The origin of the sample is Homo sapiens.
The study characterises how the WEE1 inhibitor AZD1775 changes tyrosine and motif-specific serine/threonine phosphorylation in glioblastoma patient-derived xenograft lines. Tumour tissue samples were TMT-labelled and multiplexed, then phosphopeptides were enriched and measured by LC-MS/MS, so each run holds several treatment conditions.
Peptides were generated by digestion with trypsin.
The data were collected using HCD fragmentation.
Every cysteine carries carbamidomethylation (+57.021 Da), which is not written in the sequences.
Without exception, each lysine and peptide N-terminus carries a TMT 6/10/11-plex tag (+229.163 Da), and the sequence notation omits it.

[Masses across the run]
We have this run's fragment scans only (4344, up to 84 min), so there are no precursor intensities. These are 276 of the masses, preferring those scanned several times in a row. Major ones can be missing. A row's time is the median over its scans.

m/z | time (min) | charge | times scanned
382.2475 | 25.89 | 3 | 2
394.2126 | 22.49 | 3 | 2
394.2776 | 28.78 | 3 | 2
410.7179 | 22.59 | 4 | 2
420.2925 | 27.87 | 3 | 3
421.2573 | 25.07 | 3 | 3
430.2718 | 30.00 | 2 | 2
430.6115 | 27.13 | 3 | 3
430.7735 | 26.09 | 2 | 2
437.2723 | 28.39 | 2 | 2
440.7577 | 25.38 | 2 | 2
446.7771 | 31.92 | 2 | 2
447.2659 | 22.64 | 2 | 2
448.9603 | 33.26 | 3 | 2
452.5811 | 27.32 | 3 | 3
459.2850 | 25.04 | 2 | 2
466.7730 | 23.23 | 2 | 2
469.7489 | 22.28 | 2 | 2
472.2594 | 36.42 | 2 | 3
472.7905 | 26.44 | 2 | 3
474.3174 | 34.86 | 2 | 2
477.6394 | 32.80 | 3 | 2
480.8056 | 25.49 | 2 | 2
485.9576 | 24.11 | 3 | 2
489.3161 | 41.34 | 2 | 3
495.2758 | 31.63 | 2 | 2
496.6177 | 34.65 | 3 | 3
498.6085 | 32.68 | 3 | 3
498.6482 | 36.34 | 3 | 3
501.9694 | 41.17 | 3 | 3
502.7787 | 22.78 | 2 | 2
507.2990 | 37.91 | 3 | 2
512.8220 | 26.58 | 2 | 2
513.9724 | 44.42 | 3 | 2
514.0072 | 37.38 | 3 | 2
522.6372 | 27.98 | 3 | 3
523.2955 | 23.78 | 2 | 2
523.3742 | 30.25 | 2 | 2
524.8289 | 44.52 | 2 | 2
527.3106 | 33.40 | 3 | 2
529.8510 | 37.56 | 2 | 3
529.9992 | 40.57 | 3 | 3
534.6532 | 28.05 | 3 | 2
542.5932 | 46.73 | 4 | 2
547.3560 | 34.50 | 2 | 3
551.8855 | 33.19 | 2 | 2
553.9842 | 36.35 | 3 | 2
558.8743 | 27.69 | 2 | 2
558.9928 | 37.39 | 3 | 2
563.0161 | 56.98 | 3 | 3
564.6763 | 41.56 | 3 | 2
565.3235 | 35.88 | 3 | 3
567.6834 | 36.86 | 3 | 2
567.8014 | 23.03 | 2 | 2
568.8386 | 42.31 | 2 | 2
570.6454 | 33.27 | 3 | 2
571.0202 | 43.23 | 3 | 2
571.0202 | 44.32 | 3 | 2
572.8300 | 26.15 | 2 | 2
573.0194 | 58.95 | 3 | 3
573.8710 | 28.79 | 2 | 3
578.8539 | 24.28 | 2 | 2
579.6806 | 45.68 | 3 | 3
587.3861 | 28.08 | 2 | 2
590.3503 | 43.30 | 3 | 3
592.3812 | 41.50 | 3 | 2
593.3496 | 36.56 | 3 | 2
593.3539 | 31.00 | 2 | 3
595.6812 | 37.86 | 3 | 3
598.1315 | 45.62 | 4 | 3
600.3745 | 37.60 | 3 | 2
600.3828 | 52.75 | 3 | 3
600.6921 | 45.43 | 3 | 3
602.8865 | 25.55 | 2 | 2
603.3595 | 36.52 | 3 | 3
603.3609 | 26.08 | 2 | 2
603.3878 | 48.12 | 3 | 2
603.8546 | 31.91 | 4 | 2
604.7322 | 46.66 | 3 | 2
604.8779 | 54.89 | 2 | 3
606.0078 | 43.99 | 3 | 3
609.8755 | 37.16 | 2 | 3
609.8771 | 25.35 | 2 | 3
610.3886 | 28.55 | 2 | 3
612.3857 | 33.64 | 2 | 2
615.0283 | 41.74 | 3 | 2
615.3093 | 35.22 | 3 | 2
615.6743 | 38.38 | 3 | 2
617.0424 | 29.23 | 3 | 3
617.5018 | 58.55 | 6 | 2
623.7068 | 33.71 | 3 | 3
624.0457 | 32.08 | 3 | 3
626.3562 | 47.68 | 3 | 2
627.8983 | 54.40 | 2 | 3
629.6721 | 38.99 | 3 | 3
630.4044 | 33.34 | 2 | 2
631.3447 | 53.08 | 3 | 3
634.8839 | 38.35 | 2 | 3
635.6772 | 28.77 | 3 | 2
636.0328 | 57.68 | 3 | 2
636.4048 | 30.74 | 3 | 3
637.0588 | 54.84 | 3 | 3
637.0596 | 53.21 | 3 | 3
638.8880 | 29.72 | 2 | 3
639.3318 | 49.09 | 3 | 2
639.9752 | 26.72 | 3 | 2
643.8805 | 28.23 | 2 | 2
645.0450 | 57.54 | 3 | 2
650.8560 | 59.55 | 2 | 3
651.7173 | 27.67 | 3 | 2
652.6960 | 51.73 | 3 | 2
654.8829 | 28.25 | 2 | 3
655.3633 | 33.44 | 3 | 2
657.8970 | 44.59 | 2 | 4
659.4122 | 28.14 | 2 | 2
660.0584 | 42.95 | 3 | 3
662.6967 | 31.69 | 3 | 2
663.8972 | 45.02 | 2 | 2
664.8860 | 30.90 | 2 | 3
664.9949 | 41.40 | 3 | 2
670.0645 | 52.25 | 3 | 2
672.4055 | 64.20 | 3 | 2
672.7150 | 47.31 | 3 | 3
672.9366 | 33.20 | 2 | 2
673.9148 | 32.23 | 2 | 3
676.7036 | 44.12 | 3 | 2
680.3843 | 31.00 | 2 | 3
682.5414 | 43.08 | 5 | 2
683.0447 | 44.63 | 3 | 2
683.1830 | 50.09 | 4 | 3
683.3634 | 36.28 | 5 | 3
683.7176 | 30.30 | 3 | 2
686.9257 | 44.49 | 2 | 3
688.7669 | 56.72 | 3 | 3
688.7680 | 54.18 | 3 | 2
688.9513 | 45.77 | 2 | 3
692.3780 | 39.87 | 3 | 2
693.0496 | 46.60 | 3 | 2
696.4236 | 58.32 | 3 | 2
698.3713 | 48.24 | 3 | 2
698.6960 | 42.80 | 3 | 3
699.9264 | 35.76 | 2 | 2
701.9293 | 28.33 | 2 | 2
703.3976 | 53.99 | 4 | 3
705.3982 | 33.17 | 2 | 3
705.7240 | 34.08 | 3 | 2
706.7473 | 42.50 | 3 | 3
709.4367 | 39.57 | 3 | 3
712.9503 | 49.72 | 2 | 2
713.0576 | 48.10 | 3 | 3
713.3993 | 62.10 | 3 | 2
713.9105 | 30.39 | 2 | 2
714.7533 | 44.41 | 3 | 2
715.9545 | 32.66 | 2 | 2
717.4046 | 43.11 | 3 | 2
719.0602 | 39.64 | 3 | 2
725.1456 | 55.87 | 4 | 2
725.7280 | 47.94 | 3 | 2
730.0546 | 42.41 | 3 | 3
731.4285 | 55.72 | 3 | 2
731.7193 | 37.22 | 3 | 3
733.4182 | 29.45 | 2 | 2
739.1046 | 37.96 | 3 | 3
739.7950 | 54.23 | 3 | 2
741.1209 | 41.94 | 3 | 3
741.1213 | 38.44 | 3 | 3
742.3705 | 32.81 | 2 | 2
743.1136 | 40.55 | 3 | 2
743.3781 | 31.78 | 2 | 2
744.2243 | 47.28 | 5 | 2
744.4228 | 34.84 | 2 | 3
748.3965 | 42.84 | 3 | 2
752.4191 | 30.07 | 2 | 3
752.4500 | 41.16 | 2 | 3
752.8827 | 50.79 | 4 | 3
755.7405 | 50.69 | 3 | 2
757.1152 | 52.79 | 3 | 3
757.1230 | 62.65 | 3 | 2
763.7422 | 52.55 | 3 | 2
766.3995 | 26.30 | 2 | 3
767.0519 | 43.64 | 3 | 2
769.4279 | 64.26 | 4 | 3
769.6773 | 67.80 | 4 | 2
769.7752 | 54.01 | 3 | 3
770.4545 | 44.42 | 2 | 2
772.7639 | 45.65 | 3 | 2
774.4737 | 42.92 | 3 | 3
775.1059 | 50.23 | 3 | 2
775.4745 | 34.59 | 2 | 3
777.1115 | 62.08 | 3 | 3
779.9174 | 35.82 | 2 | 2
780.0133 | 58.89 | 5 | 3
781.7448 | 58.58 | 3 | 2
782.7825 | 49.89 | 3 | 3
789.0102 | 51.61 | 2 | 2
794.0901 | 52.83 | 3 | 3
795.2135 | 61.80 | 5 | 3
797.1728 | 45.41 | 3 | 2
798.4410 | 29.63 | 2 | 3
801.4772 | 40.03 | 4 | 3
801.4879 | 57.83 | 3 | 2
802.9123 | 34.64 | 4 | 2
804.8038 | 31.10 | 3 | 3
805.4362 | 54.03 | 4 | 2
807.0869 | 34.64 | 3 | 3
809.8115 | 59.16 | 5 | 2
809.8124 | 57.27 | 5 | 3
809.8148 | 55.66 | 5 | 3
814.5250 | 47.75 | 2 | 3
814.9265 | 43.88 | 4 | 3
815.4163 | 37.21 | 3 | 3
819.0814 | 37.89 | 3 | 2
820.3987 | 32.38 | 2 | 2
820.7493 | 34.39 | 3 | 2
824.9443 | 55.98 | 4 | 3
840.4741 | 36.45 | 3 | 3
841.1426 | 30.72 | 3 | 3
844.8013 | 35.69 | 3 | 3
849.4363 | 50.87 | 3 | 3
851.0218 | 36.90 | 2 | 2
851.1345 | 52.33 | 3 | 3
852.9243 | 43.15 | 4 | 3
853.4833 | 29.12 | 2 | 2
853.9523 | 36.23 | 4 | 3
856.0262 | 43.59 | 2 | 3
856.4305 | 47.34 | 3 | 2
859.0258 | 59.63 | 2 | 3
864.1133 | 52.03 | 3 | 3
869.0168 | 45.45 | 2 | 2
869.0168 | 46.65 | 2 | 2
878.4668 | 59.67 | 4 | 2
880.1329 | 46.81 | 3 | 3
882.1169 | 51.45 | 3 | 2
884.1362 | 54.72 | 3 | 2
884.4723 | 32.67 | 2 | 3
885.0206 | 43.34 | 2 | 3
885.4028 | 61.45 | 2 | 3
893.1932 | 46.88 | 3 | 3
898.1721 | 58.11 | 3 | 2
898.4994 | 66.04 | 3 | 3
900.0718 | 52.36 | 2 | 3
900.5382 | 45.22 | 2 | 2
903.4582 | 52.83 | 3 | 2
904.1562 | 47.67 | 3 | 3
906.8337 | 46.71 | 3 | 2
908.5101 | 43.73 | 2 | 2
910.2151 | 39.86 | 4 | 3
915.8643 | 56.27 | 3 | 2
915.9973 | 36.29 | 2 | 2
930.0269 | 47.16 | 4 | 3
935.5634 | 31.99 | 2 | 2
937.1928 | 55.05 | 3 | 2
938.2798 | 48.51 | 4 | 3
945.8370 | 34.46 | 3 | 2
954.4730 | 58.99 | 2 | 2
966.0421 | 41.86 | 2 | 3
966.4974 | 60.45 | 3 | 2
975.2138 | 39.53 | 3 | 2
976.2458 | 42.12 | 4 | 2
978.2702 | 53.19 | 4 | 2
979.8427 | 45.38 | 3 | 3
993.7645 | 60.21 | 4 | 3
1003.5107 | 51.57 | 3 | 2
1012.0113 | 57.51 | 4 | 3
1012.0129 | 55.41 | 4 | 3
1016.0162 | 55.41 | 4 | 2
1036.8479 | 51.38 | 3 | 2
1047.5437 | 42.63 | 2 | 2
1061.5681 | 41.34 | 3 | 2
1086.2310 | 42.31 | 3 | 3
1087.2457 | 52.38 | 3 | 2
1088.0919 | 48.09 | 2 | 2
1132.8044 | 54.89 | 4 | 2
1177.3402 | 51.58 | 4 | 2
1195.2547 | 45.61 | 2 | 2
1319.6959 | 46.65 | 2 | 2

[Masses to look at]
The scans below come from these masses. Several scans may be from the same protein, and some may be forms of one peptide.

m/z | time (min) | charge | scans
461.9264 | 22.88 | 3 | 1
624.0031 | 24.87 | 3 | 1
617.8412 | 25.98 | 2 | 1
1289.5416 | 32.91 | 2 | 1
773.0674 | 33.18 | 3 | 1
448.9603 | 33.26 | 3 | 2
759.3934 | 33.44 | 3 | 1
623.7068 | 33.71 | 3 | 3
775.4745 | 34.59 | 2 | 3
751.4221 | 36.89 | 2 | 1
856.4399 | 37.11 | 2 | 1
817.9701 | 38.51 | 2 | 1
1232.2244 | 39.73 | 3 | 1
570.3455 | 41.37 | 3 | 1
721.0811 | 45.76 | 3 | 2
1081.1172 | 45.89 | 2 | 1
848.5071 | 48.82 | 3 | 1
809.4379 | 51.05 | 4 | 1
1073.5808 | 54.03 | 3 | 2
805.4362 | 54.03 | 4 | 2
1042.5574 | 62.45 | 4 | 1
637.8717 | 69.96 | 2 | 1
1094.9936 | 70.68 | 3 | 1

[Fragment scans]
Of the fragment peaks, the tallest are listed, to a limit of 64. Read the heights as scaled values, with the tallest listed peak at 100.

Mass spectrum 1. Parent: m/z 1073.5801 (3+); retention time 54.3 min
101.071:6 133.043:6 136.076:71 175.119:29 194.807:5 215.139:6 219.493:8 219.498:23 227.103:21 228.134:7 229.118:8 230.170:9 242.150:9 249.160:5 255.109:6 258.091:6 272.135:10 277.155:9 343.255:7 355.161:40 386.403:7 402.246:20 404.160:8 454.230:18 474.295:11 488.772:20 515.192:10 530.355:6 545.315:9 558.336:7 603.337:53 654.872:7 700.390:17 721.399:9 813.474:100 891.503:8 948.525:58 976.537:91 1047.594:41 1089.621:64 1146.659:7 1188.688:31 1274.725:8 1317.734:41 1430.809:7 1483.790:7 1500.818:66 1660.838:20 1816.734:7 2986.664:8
Assigned peaks:
175.119  y1
402.246  y3
558.336  y5
721.399  y6
891.503  y8
948.525  y9
1047.594  y10
1146.659  y11
1274.725  y12
1500.818  y14
1660.838  y15
343.255  b1
474.295  b2
603.337  b3
700.390  b4
813.474  b5
976.537  b6
1089.621  b7
1188.688  b8
1317.734  b9
1430.809  b10
272.135  y2-NH3
1483.790  y14-NH3
227.103  EP internal
228.134  QV internal
229.118  VE internal
242.150  IQ internal
249.160  IY-CO internal
258.091  CP internal
277.155  IY internal
355.161  PEQ internal
454.230  PEQV internal
515.192  QCPE internal
101.071  imm(Q)
133.043  imm(C(cam))
136.076  imm(Y)
230.170  intact tag
Peptide matches: {"LMEPIYLVEIQCPEQVVGGIYGVLNR": "very strong, 99%"}
Protein: Elongation factor 2 (EEF2, P13639)

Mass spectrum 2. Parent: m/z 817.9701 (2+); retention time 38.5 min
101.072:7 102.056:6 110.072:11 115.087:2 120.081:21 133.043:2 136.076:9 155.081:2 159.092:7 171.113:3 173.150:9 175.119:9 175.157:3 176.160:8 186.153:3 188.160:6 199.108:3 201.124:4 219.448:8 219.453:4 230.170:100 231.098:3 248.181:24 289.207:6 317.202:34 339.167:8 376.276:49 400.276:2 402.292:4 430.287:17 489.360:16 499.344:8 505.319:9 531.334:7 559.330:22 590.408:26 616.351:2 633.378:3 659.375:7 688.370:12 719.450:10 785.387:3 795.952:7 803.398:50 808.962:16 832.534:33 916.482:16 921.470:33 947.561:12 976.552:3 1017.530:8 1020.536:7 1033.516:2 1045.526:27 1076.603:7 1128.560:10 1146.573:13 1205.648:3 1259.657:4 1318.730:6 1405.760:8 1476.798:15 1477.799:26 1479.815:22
Assigned peaks:
376.276  y1
489.360  y2
590.408  y3
719.450  y4
832.534  y5
947.561  y6
1076.603  y7
1205.648  y8
1318.730  y9
317.202  b1
430.287  b2
559.330  b3
688.370  b4
803.398  b5
916.482  b6
1045.526  b7
1146.573  b8
1259.657  b9
785.387  b5-H2O
1128.560  b8-H2O
289.207  a1
402.292  a2
531.334  a3
1017.530  a7
808.962  parent-H2O^2
231.098  ET internal
102.056  imm(E)
230.170  intact tag
Peptide matches: {"SLEEDLETLK": "very strong, 99%"}
Protein: Nestin (NES, P48681)

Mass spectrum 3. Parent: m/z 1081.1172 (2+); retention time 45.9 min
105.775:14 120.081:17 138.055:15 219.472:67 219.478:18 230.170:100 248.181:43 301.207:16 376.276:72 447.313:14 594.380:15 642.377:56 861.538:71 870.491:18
Assigned peaks:
376.276  y1
447.313  y2
594.380  y3
861.538  y6
301.207  b1
642.377  b5
870.491  b7
120.081  imm(F)
230.170  intact tag
Peptide matches: {"AAGVNVEPFWPGLFAK": "strong, 90%"}
Protein: Large ribosomal subunit protein P1 (RPLP1, P05386)

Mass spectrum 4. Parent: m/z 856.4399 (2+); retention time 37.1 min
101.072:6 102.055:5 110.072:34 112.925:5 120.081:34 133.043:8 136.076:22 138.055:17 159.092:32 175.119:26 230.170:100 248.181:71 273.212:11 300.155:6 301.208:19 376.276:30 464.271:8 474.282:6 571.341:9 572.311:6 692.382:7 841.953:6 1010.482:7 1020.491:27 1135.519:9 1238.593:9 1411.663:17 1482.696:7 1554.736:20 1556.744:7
Assigned peaks:
175.119  y1
474.282  y3
1020.491  y8
1135.519  y9
1411.663  y11
301.208  b1
464.271  b2
692.382  b4
1010.482  b7
1238.593  b9
273.212  a1
102.055  imm(E)
133.043  imm(C(cam))
136.076  imm(Y)
159.092  imm(W)
230.170  intact tag
Peptide matches: {"AYLDGTCVEWLR": "very strong, 99%"}
Protein: HLA class I histocompatibility antigen, A alpha chain (HLA-A, P04439)

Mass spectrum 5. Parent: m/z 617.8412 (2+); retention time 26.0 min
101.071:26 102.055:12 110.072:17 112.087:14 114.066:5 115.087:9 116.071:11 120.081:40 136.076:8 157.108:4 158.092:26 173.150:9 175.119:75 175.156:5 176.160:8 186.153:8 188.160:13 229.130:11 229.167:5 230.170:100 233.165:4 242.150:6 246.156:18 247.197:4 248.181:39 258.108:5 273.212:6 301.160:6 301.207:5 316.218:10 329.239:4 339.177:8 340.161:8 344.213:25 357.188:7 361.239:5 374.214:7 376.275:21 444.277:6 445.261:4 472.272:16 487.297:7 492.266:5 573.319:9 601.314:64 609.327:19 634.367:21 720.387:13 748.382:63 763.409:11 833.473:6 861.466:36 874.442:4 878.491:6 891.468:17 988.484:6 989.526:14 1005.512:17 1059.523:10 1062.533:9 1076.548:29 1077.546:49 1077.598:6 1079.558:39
Assigned peaks:
175.119  y1
246.156  y2
374.214  y3
487.297  y4
634.367  y5
763.409  y6
891.468  y7
344.213  b1
472.272  b2
601.314  b3
748.382  b4
861.466  b5
989.526  b6
157.108  y1-H2O
158.092  y1-NH3
229.130  y2-NH3
357.188  y3-NH3
874.442  y7-NH3
316.218  a1
444.277  a2
573.319  a3
720.387  a4
833.473  a5
609.327  parent-NH3^2
242.150  LQ internal
258.108  QE internal
101.071  imm(Q)
102.055  imm(E)
112.087  imm(R-NH3)
120.081  imm(F)
230.170  intact tag
Peptide matches: {"NQEFLQAR": "very strong, 99%"}
Protein: Nestin (NES, P48681)

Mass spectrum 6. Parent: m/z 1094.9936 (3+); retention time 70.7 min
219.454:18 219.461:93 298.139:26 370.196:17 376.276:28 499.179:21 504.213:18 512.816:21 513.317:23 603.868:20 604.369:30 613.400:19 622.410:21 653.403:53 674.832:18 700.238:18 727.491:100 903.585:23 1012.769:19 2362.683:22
Assigned peaks:
376.276  y1
622.410  y3
903.585  y6
603.868  y9^2
727.491  b5
298.139  PAE internal
604.369  y9^2+i
Peptide matches: {"VVLSVPAEVTVILLDIEGTTTPIAFVK": "weak, 60%"}
Protein: Enolase-phosphatase E1 (ENOPH1, Q9UHY7), if the peptide is right

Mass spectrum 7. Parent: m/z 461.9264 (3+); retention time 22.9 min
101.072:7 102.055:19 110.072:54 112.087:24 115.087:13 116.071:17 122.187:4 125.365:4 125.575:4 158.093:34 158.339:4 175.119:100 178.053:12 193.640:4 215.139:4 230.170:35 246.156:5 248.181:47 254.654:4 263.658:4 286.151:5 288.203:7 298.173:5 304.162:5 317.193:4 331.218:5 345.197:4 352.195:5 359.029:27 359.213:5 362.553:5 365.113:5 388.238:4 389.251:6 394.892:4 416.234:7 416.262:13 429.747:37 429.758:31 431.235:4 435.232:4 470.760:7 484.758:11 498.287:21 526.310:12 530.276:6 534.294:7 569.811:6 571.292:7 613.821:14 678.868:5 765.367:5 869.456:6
Assigned peaks:
175.119  y1
288.203  y2
389.251  y3
526.310  y4
263.658  y4^2
345.197  b1
416.234  b2
530.276  b3
158.093  y1-NH3
254.654  y4-H2O^2
388.238  a2
101.072  imm(Q)
110.072  imm(H)
112.087  imm(R-NH3)
230.170  intact tag
Peptide matches: {"DANTQVHTLR": "moderate, 75%"}
Protein: Formin-like protein 2 (FMNL2, Q96PY5), if the peptide is right

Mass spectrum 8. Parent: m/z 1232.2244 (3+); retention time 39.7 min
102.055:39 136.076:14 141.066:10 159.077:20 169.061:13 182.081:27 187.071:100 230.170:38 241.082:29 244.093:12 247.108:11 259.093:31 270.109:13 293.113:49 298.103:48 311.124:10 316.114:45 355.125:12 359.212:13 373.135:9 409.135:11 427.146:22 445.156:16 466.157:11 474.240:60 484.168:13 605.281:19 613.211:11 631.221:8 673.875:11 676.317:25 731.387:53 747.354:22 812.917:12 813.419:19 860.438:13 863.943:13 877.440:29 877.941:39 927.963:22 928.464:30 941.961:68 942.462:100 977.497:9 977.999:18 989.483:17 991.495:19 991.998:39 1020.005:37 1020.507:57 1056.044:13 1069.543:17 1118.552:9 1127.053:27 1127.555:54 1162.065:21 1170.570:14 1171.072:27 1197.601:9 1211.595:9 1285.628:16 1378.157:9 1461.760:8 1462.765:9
Assigned peaks:
182.081  y1
311.124  y2
359.212  b1
474.240  b2
605.281  b3
676.317  b4
747.354  b5
860.438  b6
989.483  b7
673.875  b8^2
1461.760  b9
731.387  b9^2
812.917  b10^2
877.440  b11^2
941.961  b12^2
991.495  b13^2
1020.005  b14^2
1069.543  b15^2
1127.053  b16^2
1170.570  b17^2
293.113  y2-H2O
1162.065  b17-NH3^2
1211.595  b18-NH3^2
244.093  GEG internal
298.103  EGE-H2O internal
316.114  EGE internal
373.135  EGEG internal
445.156  EGEE internal
102.055  imm(E)
136.076  imm(Y)
230.170  intact tag
813.419  b10^2+i
877.941  b11^2+i
942.462  b12^2+i
991.998  b13^2+i
1020.507  b14^2+i
1127.555  b16^2+i
1171.072  b17^2+i
1462.765  b9+i
Peptide matches: {"EDMAALEKDYEEVGVDSVEGEGEEEGEEY": "very strong, 99%"}
Protein: Tubulin alpha-1A chain (TUBA1A, Q71U36) (or a close relative)

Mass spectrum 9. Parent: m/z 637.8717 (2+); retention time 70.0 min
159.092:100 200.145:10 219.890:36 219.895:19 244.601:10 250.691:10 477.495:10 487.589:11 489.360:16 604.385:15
Assigned peaks:
489.360  y2
604.385  y3
Peptide matches: {"ADAPSDLK": "strong, 90%"}
Protein: [F-actin]-monooxygenase MICAL3 (MICAL3, Q7RTP6)

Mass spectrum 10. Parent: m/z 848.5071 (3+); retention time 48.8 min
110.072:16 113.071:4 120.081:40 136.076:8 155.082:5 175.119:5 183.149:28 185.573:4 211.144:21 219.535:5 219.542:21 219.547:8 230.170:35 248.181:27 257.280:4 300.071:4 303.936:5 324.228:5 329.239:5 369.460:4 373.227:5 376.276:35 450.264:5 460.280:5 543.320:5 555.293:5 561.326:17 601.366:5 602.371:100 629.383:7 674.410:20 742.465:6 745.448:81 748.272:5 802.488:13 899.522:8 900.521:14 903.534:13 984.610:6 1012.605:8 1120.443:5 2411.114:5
Assigned peaks:
376.276  y1
602.371  y3
802.488  y5
903.534  y6
329.239  b1
460.280  b2
561.326  b3
674.410  b4
745.448  b5
899.522  b7
1012.605  b8
543.320  b3-H2O
984.610  a8
155.082  PG internal
183.149  PL-CO internal
211.144  PL internal
324.228  PLL internal
120.081  imm(F)
230.170  intact tag
Peptide matches: {"VMTIAPGLFGTPLLTSLPEK": "very strong, 99%"}
Protein: 3-hydroxyacyl-CoA dehydrogenase type-2 (HSD17B10, Q99714)

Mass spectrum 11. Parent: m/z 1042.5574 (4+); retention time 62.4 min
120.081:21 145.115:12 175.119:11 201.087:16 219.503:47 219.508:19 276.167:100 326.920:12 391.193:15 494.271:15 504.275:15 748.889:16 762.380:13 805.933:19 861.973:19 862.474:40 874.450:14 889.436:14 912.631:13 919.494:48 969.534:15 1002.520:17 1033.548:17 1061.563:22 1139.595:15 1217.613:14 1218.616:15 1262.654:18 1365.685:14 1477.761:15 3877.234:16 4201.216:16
Assigned peaks:
175.119  y1
276.167  y2
391.193  y3
504.275  y4
889.436  y8
1002.520  y9
1217.613  y11
1477.761  y13
874.450  b6
1262.654  b9
748.889  b11^2
861.973  b13^2
1061.563  b17^2
1139.595  b19^2
201.087  EA internal
120.081  imm(F)
1218.616  y11+i
Peptide matches: {"FEAPEALFQPHLINVEGVGVAELLFNTIQAADIDTR": "strong, 90%"}
Protein: Actin-related protein 2 (ACTR2, P61160)

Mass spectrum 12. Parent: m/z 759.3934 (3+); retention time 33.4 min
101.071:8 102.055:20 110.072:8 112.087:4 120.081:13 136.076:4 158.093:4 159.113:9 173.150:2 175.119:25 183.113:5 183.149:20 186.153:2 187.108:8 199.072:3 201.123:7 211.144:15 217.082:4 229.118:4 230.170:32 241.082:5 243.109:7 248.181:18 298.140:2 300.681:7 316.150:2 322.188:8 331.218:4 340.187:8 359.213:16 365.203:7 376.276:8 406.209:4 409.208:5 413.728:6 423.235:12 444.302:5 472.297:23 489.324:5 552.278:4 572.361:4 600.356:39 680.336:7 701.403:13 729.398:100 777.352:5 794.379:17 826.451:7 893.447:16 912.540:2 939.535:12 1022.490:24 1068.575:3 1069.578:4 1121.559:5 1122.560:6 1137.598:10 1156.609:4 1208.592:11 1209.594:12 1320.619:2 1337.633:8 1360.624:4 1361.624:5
Assigned peaks:
175.119  y1
322.188  y2
423.235  y3
552.278  y4
680.336  y5
794.379  y6
893.447  y7
1022.490  y8
1121.559  y9
1208.592  y10
1337.633  y11
359.213  b1
472.297  b2
600.356  b3
729.398  b4
826.451  b5
939.535  b6
1068.575  b7
158.093  y1-NH3
406.209  y3-NH3
777.352  y6-NH3
1137.598  b8-H2O
331.218  a1
444.302  a2
572.361  a3
701.403  a4
159.113  SV-CO internal
183.149  PL-CO internal
187.108  SV internal
199.072  ES-H2O internal
201.123  VE-CO internal
211.144  PL internal
217.082  ES internal
229.118  VE internal
243.109  NQ internal
298.140  ESV-H2O internal
316.150  ESV internal
340.187  EPL internal
101.071  imm(Q)
102.055  imm(E)
112.087  imm(R-NH3)
120.081  imm(F)
230.170  intact tag
1069.578  b7+i
1122.560  y9+i
1209.594  y10+i
Peptide matches: {"EIQEPLESVEVNQETFR": "very strong, 99%"}
Protein: Nestin (NES, P48681)

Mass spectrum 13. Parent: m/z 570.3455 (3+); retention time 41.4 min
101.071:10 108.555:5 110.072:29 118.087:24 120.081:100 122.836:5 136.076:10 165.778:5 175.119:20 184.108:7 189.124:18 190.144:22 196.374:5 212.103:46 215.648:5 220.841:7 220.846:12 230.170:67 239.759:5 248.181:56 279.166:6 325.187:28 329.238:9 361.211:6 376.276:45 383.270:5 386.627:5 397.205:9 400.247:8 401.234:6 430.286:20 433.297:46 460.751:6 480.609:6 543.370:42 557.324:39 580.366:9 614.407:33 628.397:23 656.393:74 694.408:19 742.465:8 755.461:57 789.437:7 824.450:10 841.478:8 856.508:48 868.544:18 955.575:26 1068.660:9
Assigned peaks:
376.276  y1
433.297  y2
580.366  y3
694.408  y4
841.478  y5
401.234  b2
557.324  b4
656.393  b5
755.461  b6
868.544  b7
824.450  y5-NH3
628.397  a5
120.081  imm(F)
230.170  intact tag
Peptide matches: {"GNVGVVLFNFGK": "very strong, 99%"}
Protein: Deoxyuridine 5'-triphosphate nucleotidohydrolase, mitochondrial (DUT, P33316)

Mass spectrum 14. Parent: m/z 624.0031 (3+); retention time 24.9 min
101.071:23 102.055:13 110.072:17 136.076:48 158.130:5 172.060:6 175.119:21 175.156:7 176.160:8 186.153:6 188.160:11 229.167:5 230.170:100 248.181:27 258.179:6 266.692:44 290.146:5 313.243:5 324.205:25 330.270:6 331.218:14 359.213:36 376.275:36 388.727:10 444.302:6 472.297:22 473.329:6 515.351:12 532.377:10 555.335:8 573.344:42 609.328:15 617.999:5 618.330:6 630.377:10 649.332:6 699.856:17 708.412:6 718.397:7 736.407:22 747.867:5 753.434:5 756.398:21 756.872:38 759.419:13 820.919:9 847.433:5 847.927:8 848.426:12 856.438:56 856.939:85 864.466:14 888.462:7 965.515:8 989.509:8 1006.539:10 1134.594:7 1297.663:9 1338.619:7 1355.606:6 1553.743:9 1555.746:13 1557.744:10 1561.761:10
Assigned peaks:
376.275  y1
532.377  y2
266.692  y2^2
324.205  y3^2
388.727  y4^2
1006.539  y6
1134.594  y7
1297.663  y8
649.332  y8^2
699.856  y9^2
756.398  y10^2
359.213  b1
472.297  b2
573.344  b3
736.407  b4
864.466  b5
965.515  b6
1338.619  b9
747.867  b10^2
515.351  y2-NH3
258.179  y2-NH3^2
630.377  y3-NH3
759.419  y4-NH3
888.462  y5-NH3
989.509  y6-NH3
555.335  b3-H2O
718.397  b4-H2O
847.433  b5-NH3
331.218  a1
444.302  a2
708.412  a4
617.999  parent-H2O^3
618.330  parent-NH3^3
101.071  imm(Q)
102.055  imm(E)
136.076  imm(Y)
230.170  intact tag
Peptide matches: {"ELTYQTEEDRK": "very strong, 99%"}
Protein: Myosin-1 (MYH1, P12882) (or a close relative)

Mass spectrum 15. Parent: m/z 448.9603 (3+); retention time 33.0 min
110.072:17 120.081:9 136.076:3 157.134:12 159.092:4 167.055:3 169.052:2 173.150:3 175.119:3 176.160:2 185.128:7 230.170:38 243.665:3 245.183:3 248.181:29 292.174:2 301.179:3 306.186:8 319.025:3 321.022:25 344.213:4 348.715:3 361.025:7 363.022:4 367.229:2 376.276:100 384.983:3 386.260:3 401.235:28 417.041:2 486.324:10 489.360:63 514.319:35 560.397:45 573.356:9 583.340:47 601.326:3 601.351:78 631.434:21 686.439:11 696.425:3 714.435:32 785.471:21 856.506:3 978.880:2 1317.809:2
Assigned peaks:
376.276  y1
489.360  y2
245.183  y2^2
560.397  y3
631.434  y4
344.213  b1
401.235  b2
514.319  b3
601.351  b4
714.435  b5
785.471  b6
856.506  b7
583.340  b4-H2O
696.425  b5-H2O
486.324  a3
573.356  a4
686.439  a5
157.134  LA-CO internal
185.128  LA internal
230.170  intact tag
Peptide matches: {"NGLSLAALK": "very strong, 99%"}
Protein: Histone H1.5 (H1-5, P16401)

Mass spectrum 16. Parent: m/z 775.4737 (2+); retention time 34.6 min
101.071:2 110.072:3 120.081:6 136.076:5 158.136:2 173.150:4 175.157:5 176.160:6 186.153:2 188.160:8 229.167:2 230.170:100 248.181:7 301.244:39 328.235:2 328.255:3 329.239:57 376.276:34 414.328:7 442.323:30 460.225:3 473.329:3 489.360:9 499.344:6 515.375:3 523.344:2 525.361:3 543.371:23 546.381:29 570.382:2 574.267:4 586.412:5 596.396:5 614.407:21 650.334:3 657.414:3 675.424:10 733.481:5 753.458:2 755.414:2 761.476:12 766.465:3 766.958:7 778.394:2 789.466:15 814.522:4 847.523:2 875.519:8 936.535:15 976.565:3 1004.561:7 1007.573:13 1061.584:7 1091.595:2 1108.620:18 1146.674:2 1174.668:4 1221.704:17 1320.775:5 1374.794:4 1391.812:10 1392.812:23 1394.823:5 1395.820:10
Assigned peaks: none made
Peptide matches: unassigned

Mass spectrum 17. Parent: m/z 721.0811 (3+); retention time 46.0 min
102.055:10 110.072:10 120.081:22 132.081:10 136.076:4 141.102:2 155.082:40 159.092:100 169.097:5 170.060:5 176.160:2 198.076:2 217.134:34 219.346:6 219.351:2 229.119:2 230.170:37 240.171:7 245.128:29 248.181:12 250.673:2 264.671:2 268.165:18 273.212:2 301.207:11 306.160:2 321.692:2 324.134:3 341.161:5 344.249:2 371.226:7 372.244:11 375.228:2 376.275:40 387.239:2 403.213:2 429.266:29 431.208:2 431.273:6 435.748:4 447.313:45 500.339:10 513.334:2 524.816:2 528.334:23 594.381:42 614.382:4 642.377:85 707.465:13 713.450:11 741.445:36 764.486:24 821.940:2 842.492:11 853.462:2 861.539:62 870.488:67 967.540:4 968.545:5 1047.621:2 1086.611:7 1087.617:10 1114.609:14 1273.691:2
Same neutral mass as scan 3, at another charge and at about the same time. Shared peaks include scan 3's b1, b5, b7, y1, y2, y3 and y6.
Assigned peaks:
376.275  y1
447.313  y2
594.381  y3
707.465  y4
764.486  y5
861.539  y6
431.273  y6^2
1047.621  y7
301.207  b1
372.244  b2
429.266  b3
528.334  b4
642.377  b5
741.445  b6
870.488  b7
967.540  b8
1114.609  b9
853.462  b7-NH3
273.212  a1
344.249  a2
500.339  a4
614.382  a5
713.450  a6
842.492  a7
1086.611  a9
155.082  PG internal
217.134  PF-CO internal
229.119  VE internal
245.128  PF internal
268.165  PGL internal
341.161  WPG internal
431.208  PFW internal
102.055  imm(E)
120.081  imm(F)
159.092  imm(W)
230.170  intact tag
968.545  b8+i
Peptide matches: {"AAGVNVEPFWPGLFAK": "very strong, 99%"}
Protein: Large ribosomal subunit protein P1 (RPLP1, P05386)

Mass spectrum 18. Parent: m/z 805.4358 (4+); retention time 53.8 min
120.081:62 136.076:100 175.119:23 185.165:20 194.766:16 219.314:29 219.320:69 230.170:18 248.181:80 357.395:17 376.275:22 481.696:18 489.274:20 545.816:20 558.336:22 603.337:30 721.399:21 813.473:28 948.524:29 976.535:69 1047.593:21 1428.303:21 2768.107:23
Same neutral mass as scan 1, at another charge. Recurring here: that scan's b3, b5, b6, y1, y5, y6, y9 and y10.
Assigned peaks:
175.119  y1
558.336  y5
721.399  y6
948.524  y9
1047.593  y10
603.337  b3
813.473  b5
976.535  b6
136.076  imm(Y)
230.170  intact tag
Peptide matches: {"LMEPIYLVEIQCPEQVVGGIYGVLNR": "strong, 90%"}
Protein: Elongation factor 2 (EEF2, P13639)

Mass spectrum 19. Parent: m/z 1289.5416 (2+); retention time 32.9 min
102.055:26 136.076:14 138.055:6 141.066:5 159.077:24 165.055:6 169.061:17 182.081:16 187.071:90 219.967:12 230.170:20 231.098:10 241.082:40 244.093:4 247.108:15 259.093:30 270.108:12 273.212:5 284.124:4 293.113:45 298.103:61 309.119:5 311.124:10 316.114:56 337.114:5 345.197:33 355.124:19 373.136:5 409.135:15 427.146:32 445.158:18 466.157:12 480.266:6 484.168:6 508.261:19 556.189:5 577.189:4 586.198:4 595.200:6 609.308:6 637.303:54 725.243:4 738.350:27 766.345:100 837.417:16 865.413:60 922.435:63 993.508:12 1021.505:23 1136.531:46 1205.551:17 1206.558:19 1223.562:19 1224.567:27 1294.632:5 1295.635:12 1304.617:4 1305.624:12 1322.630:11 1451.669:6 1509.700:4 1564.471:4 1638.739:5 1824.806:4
Assigned peaks:
182.081  y1
311.124  y2
345.197  b1
508.261  b2
637.303  b3
766.345  b4
865.413  b5
922.435  b6
1021.505  b7
1136.531  b8
1223.562  b9
1322.630  b10
1451.669  b11
293.113  y2-H2O
1205.551  b9-H2O
1304.617  b10-H2O
480.266  a2
609.308  a3
738.350  a4
837.417  a5
993.508  a7
1294.632  a10
159.077  EG-CO internal
169.061  EG-H2O internal
187.071  EG internal
231.098  EE-CO internal
241.082  EE-H2O internal
244.093  GEG internal
259.093  EE internal
298.103  EGE-H2O internal
316.114  EGE internal
373.136  EGEG internal
445.158  EGEE internal
102.055  imm(E)
136.076  imm(Y)
230.170  intact tag
1206.558  b9-H2O+i
1224.567  b9+i
Peptide matches: {"DYEEVGVDSVEGEGEEEGEEY": "very strong, 99%"}
Protein: Tubulin alpha-1A chain (TUBA1A, Q71U36) (or a close relative)

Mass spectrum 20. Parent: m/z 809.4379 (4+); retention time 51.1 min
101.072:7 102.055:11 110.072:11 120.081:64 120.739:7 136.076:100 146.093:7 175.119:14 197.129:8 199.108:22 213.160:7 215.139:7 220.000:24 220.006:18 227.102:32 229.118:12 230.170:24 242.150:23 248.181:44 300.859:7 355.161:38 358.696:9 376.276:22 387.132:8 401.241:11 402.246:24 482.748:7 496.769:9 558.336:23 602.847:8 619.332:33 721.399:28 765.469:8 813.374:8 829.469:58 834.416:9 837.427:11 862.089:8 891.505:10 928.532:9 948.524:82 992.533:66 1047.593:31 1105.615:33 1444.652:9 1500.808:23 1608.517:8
Relative to scan 1, this peptide measures about 16.00 Da heavier. Shared peaks include that scan's y1, y3, y5, y6, y8, y9, y10 and y14. Shifted by that mass: that scan's b3 to 619.332, b5 to 829.469, b6 to 992.533, b7 to 1105.615.
Assigned peaks:
175.119  y1
402.246  y3
558.336  y5
721.399  y6
891.505  y8
948.524  y9
1047.593  y10
1500.808  y14
619.332  b3
829.469  b5
992.533  b6
1105.615  b7
765.469  b5-CH4SO
928.532  b6-CH4SO
199.108  EP-CO internal
213.160  LV internal
227.102  EP internal
229.118  VE internal
242.150  IQ internal
355.161  PEQ internal
387.132  CPE internal
101.072  imm(Q)
102.055  imm(E)
136.076  imm(Y)
230.170  intact tag
Peptide matches: {"LM[Oxidation]EPIYLVEIQCPEQVVGGIYGVLNR": "strong, 90%"}
Protein: Elongation factor 2 (EEF2, P13639)

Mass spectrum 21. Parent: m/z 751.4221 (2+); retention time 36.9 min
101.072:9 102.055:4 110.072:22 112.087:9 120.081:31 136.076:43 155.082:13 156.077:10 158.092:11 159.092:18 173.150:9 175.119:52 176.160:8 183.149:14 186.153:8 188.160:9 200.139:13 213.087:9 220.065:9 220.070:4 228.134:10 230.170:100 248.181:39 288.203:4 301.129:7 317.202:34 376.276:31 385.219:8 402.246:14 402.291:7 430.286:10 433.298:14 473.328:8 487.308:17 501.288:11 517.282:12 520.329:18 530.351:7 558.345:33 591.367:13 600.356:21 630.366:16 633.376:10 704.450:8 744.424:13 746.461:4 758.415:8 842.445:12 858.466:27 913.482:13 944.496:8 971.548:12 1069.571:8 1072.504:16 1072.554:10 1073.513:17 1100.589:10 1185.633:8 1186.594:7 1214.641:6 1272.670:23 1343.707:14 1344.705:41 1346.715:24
Assigned peaks:
175.119  y1
288.203  y2
402.246  y3
758.415  y6
944.496  y7
1072.554  y9
1185.633  y10
317.202  b1
430.286  b2
487.308  b3
558.345  b4
744.424  b5
858.466  b6
971.548  b7
1100.589  b8
1214.641  b9
158.092  y1-NH3
385.219  y3-NH3
402.291  a2
530.351  a4
102.055  imm(E)
112.087  imm(R-NH3)
159.092  imm(W)
230.170  intact tag
Peptide matches: {"SLGAWNLENLR": "very strong, 99%"}
Protein: Nestin (NES, P48681)

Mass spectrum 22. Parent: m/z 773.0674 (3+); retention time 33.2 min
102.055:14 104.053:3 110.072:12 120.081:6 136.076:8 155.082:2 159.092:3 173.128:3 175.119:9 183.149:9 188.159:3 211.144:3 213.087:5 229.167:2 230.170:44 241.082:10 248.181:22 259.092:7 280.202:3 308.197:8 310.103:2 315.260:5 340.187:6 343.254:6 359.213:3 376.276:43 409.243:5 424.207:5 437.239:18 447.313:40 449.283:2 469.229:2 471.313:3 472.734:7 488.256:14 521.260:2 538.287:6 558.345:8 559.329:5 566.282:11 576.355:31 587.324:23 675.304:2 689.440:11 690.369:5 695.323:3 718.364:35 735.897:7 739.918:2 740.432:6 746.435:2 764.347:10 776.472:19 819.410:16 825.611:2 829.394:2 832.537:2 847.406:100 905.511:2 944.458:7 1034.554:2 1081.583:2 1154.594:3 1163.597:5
Assigned peaks:
376.276  y1
447.313  y2
576.355  y3
689.440  y4
776.472  y5
905.511  y6
1034.554  y7
1163.597  y8
735.897  y11^2
359.213  b1
488.256  b2
587.324  b3
718.364  b4
847.406  b5
944.458  b6
1154.594  b8
558.345  y3-H2O
829.394  b5-H2O
559.329  a3
690.369  a4
819.410  a5
183.149  PL-CO internal
211.144  PL internal
241.082  EE-H2O internal
259.092  EE internal
308.197  PPL internal
340.187  PLE internal
437.239  EPPL internal
469.229  PLEE internal
566.282  PPLEE internal
695.323  PPLEEE internal
102.055  imm(E)
104.053  imm(M)
230.170  intact tag
Peptide matches: {"EEVMEPPLEEESLEAK": "very strong, 99%"}
Protein: Nestin (NES, P48681)

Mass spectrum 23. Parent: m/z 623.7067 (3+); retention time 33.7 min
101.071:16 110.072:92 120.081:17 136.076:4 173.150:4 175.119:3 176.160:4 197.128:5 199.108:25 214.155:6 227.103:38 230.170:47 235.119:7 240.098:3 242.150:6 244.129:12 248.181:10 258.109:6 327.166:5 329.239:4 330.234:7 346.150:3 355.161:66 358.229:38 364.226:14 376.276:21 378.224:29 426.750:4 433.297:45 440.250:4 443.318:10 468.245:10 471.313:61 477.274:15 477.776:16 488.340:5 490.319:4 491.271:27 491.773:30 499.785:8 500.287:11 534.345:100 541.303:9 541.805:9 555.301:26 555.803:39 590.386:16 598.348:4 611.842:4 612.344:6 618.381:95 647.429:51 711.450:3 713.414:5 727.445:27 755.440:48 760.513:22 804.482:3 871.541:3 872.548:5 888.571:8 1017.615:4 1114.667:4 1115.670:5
Assigned peaks:
376.276  y1
433.297  y2
534.345  y3
647.429  y4
760.513  y5
888.571  y6
1017.615  y7
1114.667  y8
358.229  b1
471.313  b2
618.381  b3
755.440  b4
378.224  b4^2
426.750  b5^2
491.271  b6^2
555.301  b7^2
611.842  b8^2
871.541  y6-NH3
330.234  a1
443.318  a2
590.386  a3
727.445  a4
199.108  PE-CO internal
214.155  QL-CO internal
227.103  PE internal
235.119  HP internal
240.098  EQ-H2O internal
242.150  QL internal
258.109  EQ internal
355.161  PEQ internal
468.245  PEQL internal
101.071  imm(Q)
110.072  imm(H)
120.081  imm(F)
230.170  intact tag
491.773  b6^2+i
Peptide matches: {"QLFHPEQLITGK": "moderate, 70%", "QIFHPEQLITGK": "very weak, 25%"}
Mass alone cannot separate the I and L versions.
Protein: Tubulin alpha-1A chain (TUBA1A, Q71U36) (or a close relative)

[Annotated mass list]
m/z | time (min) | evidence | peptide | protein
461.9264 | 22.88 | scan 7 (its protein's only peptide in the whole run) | DANTQVHTLR (uncertain) | FMNL2, if the peptide is right (rests on one peptide)
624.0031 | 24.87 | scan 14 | ELTYQTEEDRK | MYH1 (or a close relative)
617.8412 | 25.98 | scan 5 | NQEFLQAR | NES
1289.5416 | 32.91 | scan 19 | DYEEVGVDSVEGEGEEEGEEY | TUBA1A (or a close relative)
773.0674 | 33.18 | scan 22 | EEVMEPPLEEESLEAK | NES
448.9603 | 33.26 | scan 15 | NGLSLAALK | H1-5
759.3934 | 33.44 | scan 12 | EIQEPLESVEVNQETFR | NES
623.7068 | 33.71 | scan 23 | QLFHPEQLITGK (I or L uncertain) | TUBA1A (or a close relative)
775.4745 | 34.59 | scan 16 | unknown | -
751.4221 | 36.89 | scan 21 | SLGAWNLENLR | NES
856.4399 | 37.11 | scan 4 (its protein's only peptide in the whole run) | AYLDGTCVEWLR | HLA-A (rests on one peptide)
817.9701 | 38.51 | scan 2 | SLEEDLETLK | NES
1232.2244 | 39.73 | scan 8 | EDMAALEKDYEEVGVDSVEGEGEEEGEEY | TUBA1A (or a close relative)
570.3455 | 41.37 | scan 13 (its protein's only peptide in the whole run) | GNVGVVLFNFGK | DUT (rests on one peptide)
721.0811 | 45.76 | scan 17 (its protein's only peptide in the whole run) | AAGVNVEPFWPGLFAK | RPLP1 (rests on one peptide)
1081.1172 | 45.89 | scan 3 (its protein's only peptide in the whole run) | AAGVNVEPFWPGLFAK | RPLP1 (rests on one peptide)
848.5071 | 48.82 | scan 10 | VMTIAPGLFGTPLLTSLPEK | HSD17B10
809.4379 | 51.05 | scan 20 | LM[Oxidation]EPIYLVEIQCPEQVVGGIYGVLNR | EEF2
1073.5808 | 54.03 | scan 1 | LMEPIYLVEIQCPEQVVGGIYGVLNR | EEF2
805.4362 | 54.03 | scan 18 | LMEPIYLVEIQCPEQVVGGIYGVLNR | EEF2
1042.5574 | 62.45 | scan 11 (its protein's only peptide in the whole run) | FEAPEALFQPHLINVEGVGVAELLFNTIQAADIDTR | ACTR2 (rests on one peptide)
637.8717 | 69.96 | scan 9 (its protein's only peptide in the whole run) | ADAPSDLK | MICAL3 (rests on one peptide)
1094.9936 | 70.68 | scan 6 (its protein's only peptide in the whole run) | VVLSVPAEVTVILLDIEGTTTPIAFVK (uncertain) | ENOPH1, if the peptide is right (rests on one peptide)

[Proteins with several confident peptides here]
- Scans 2, 5, 12, 21 and 22: 5 peptides of Nestin (NES, P48681). These scans cover residues 374-381, 578-587, 866-882, 894-904 and 1117-1132 of its 1621 residues.
- Scans 8, 19 and 23: 3 peptides of Tubulin alpha-1A chain (TUBA1A, Q71U36). These scans cover residues 85-96 and 423-451 of its 451 residues. Each could also come from a close relative.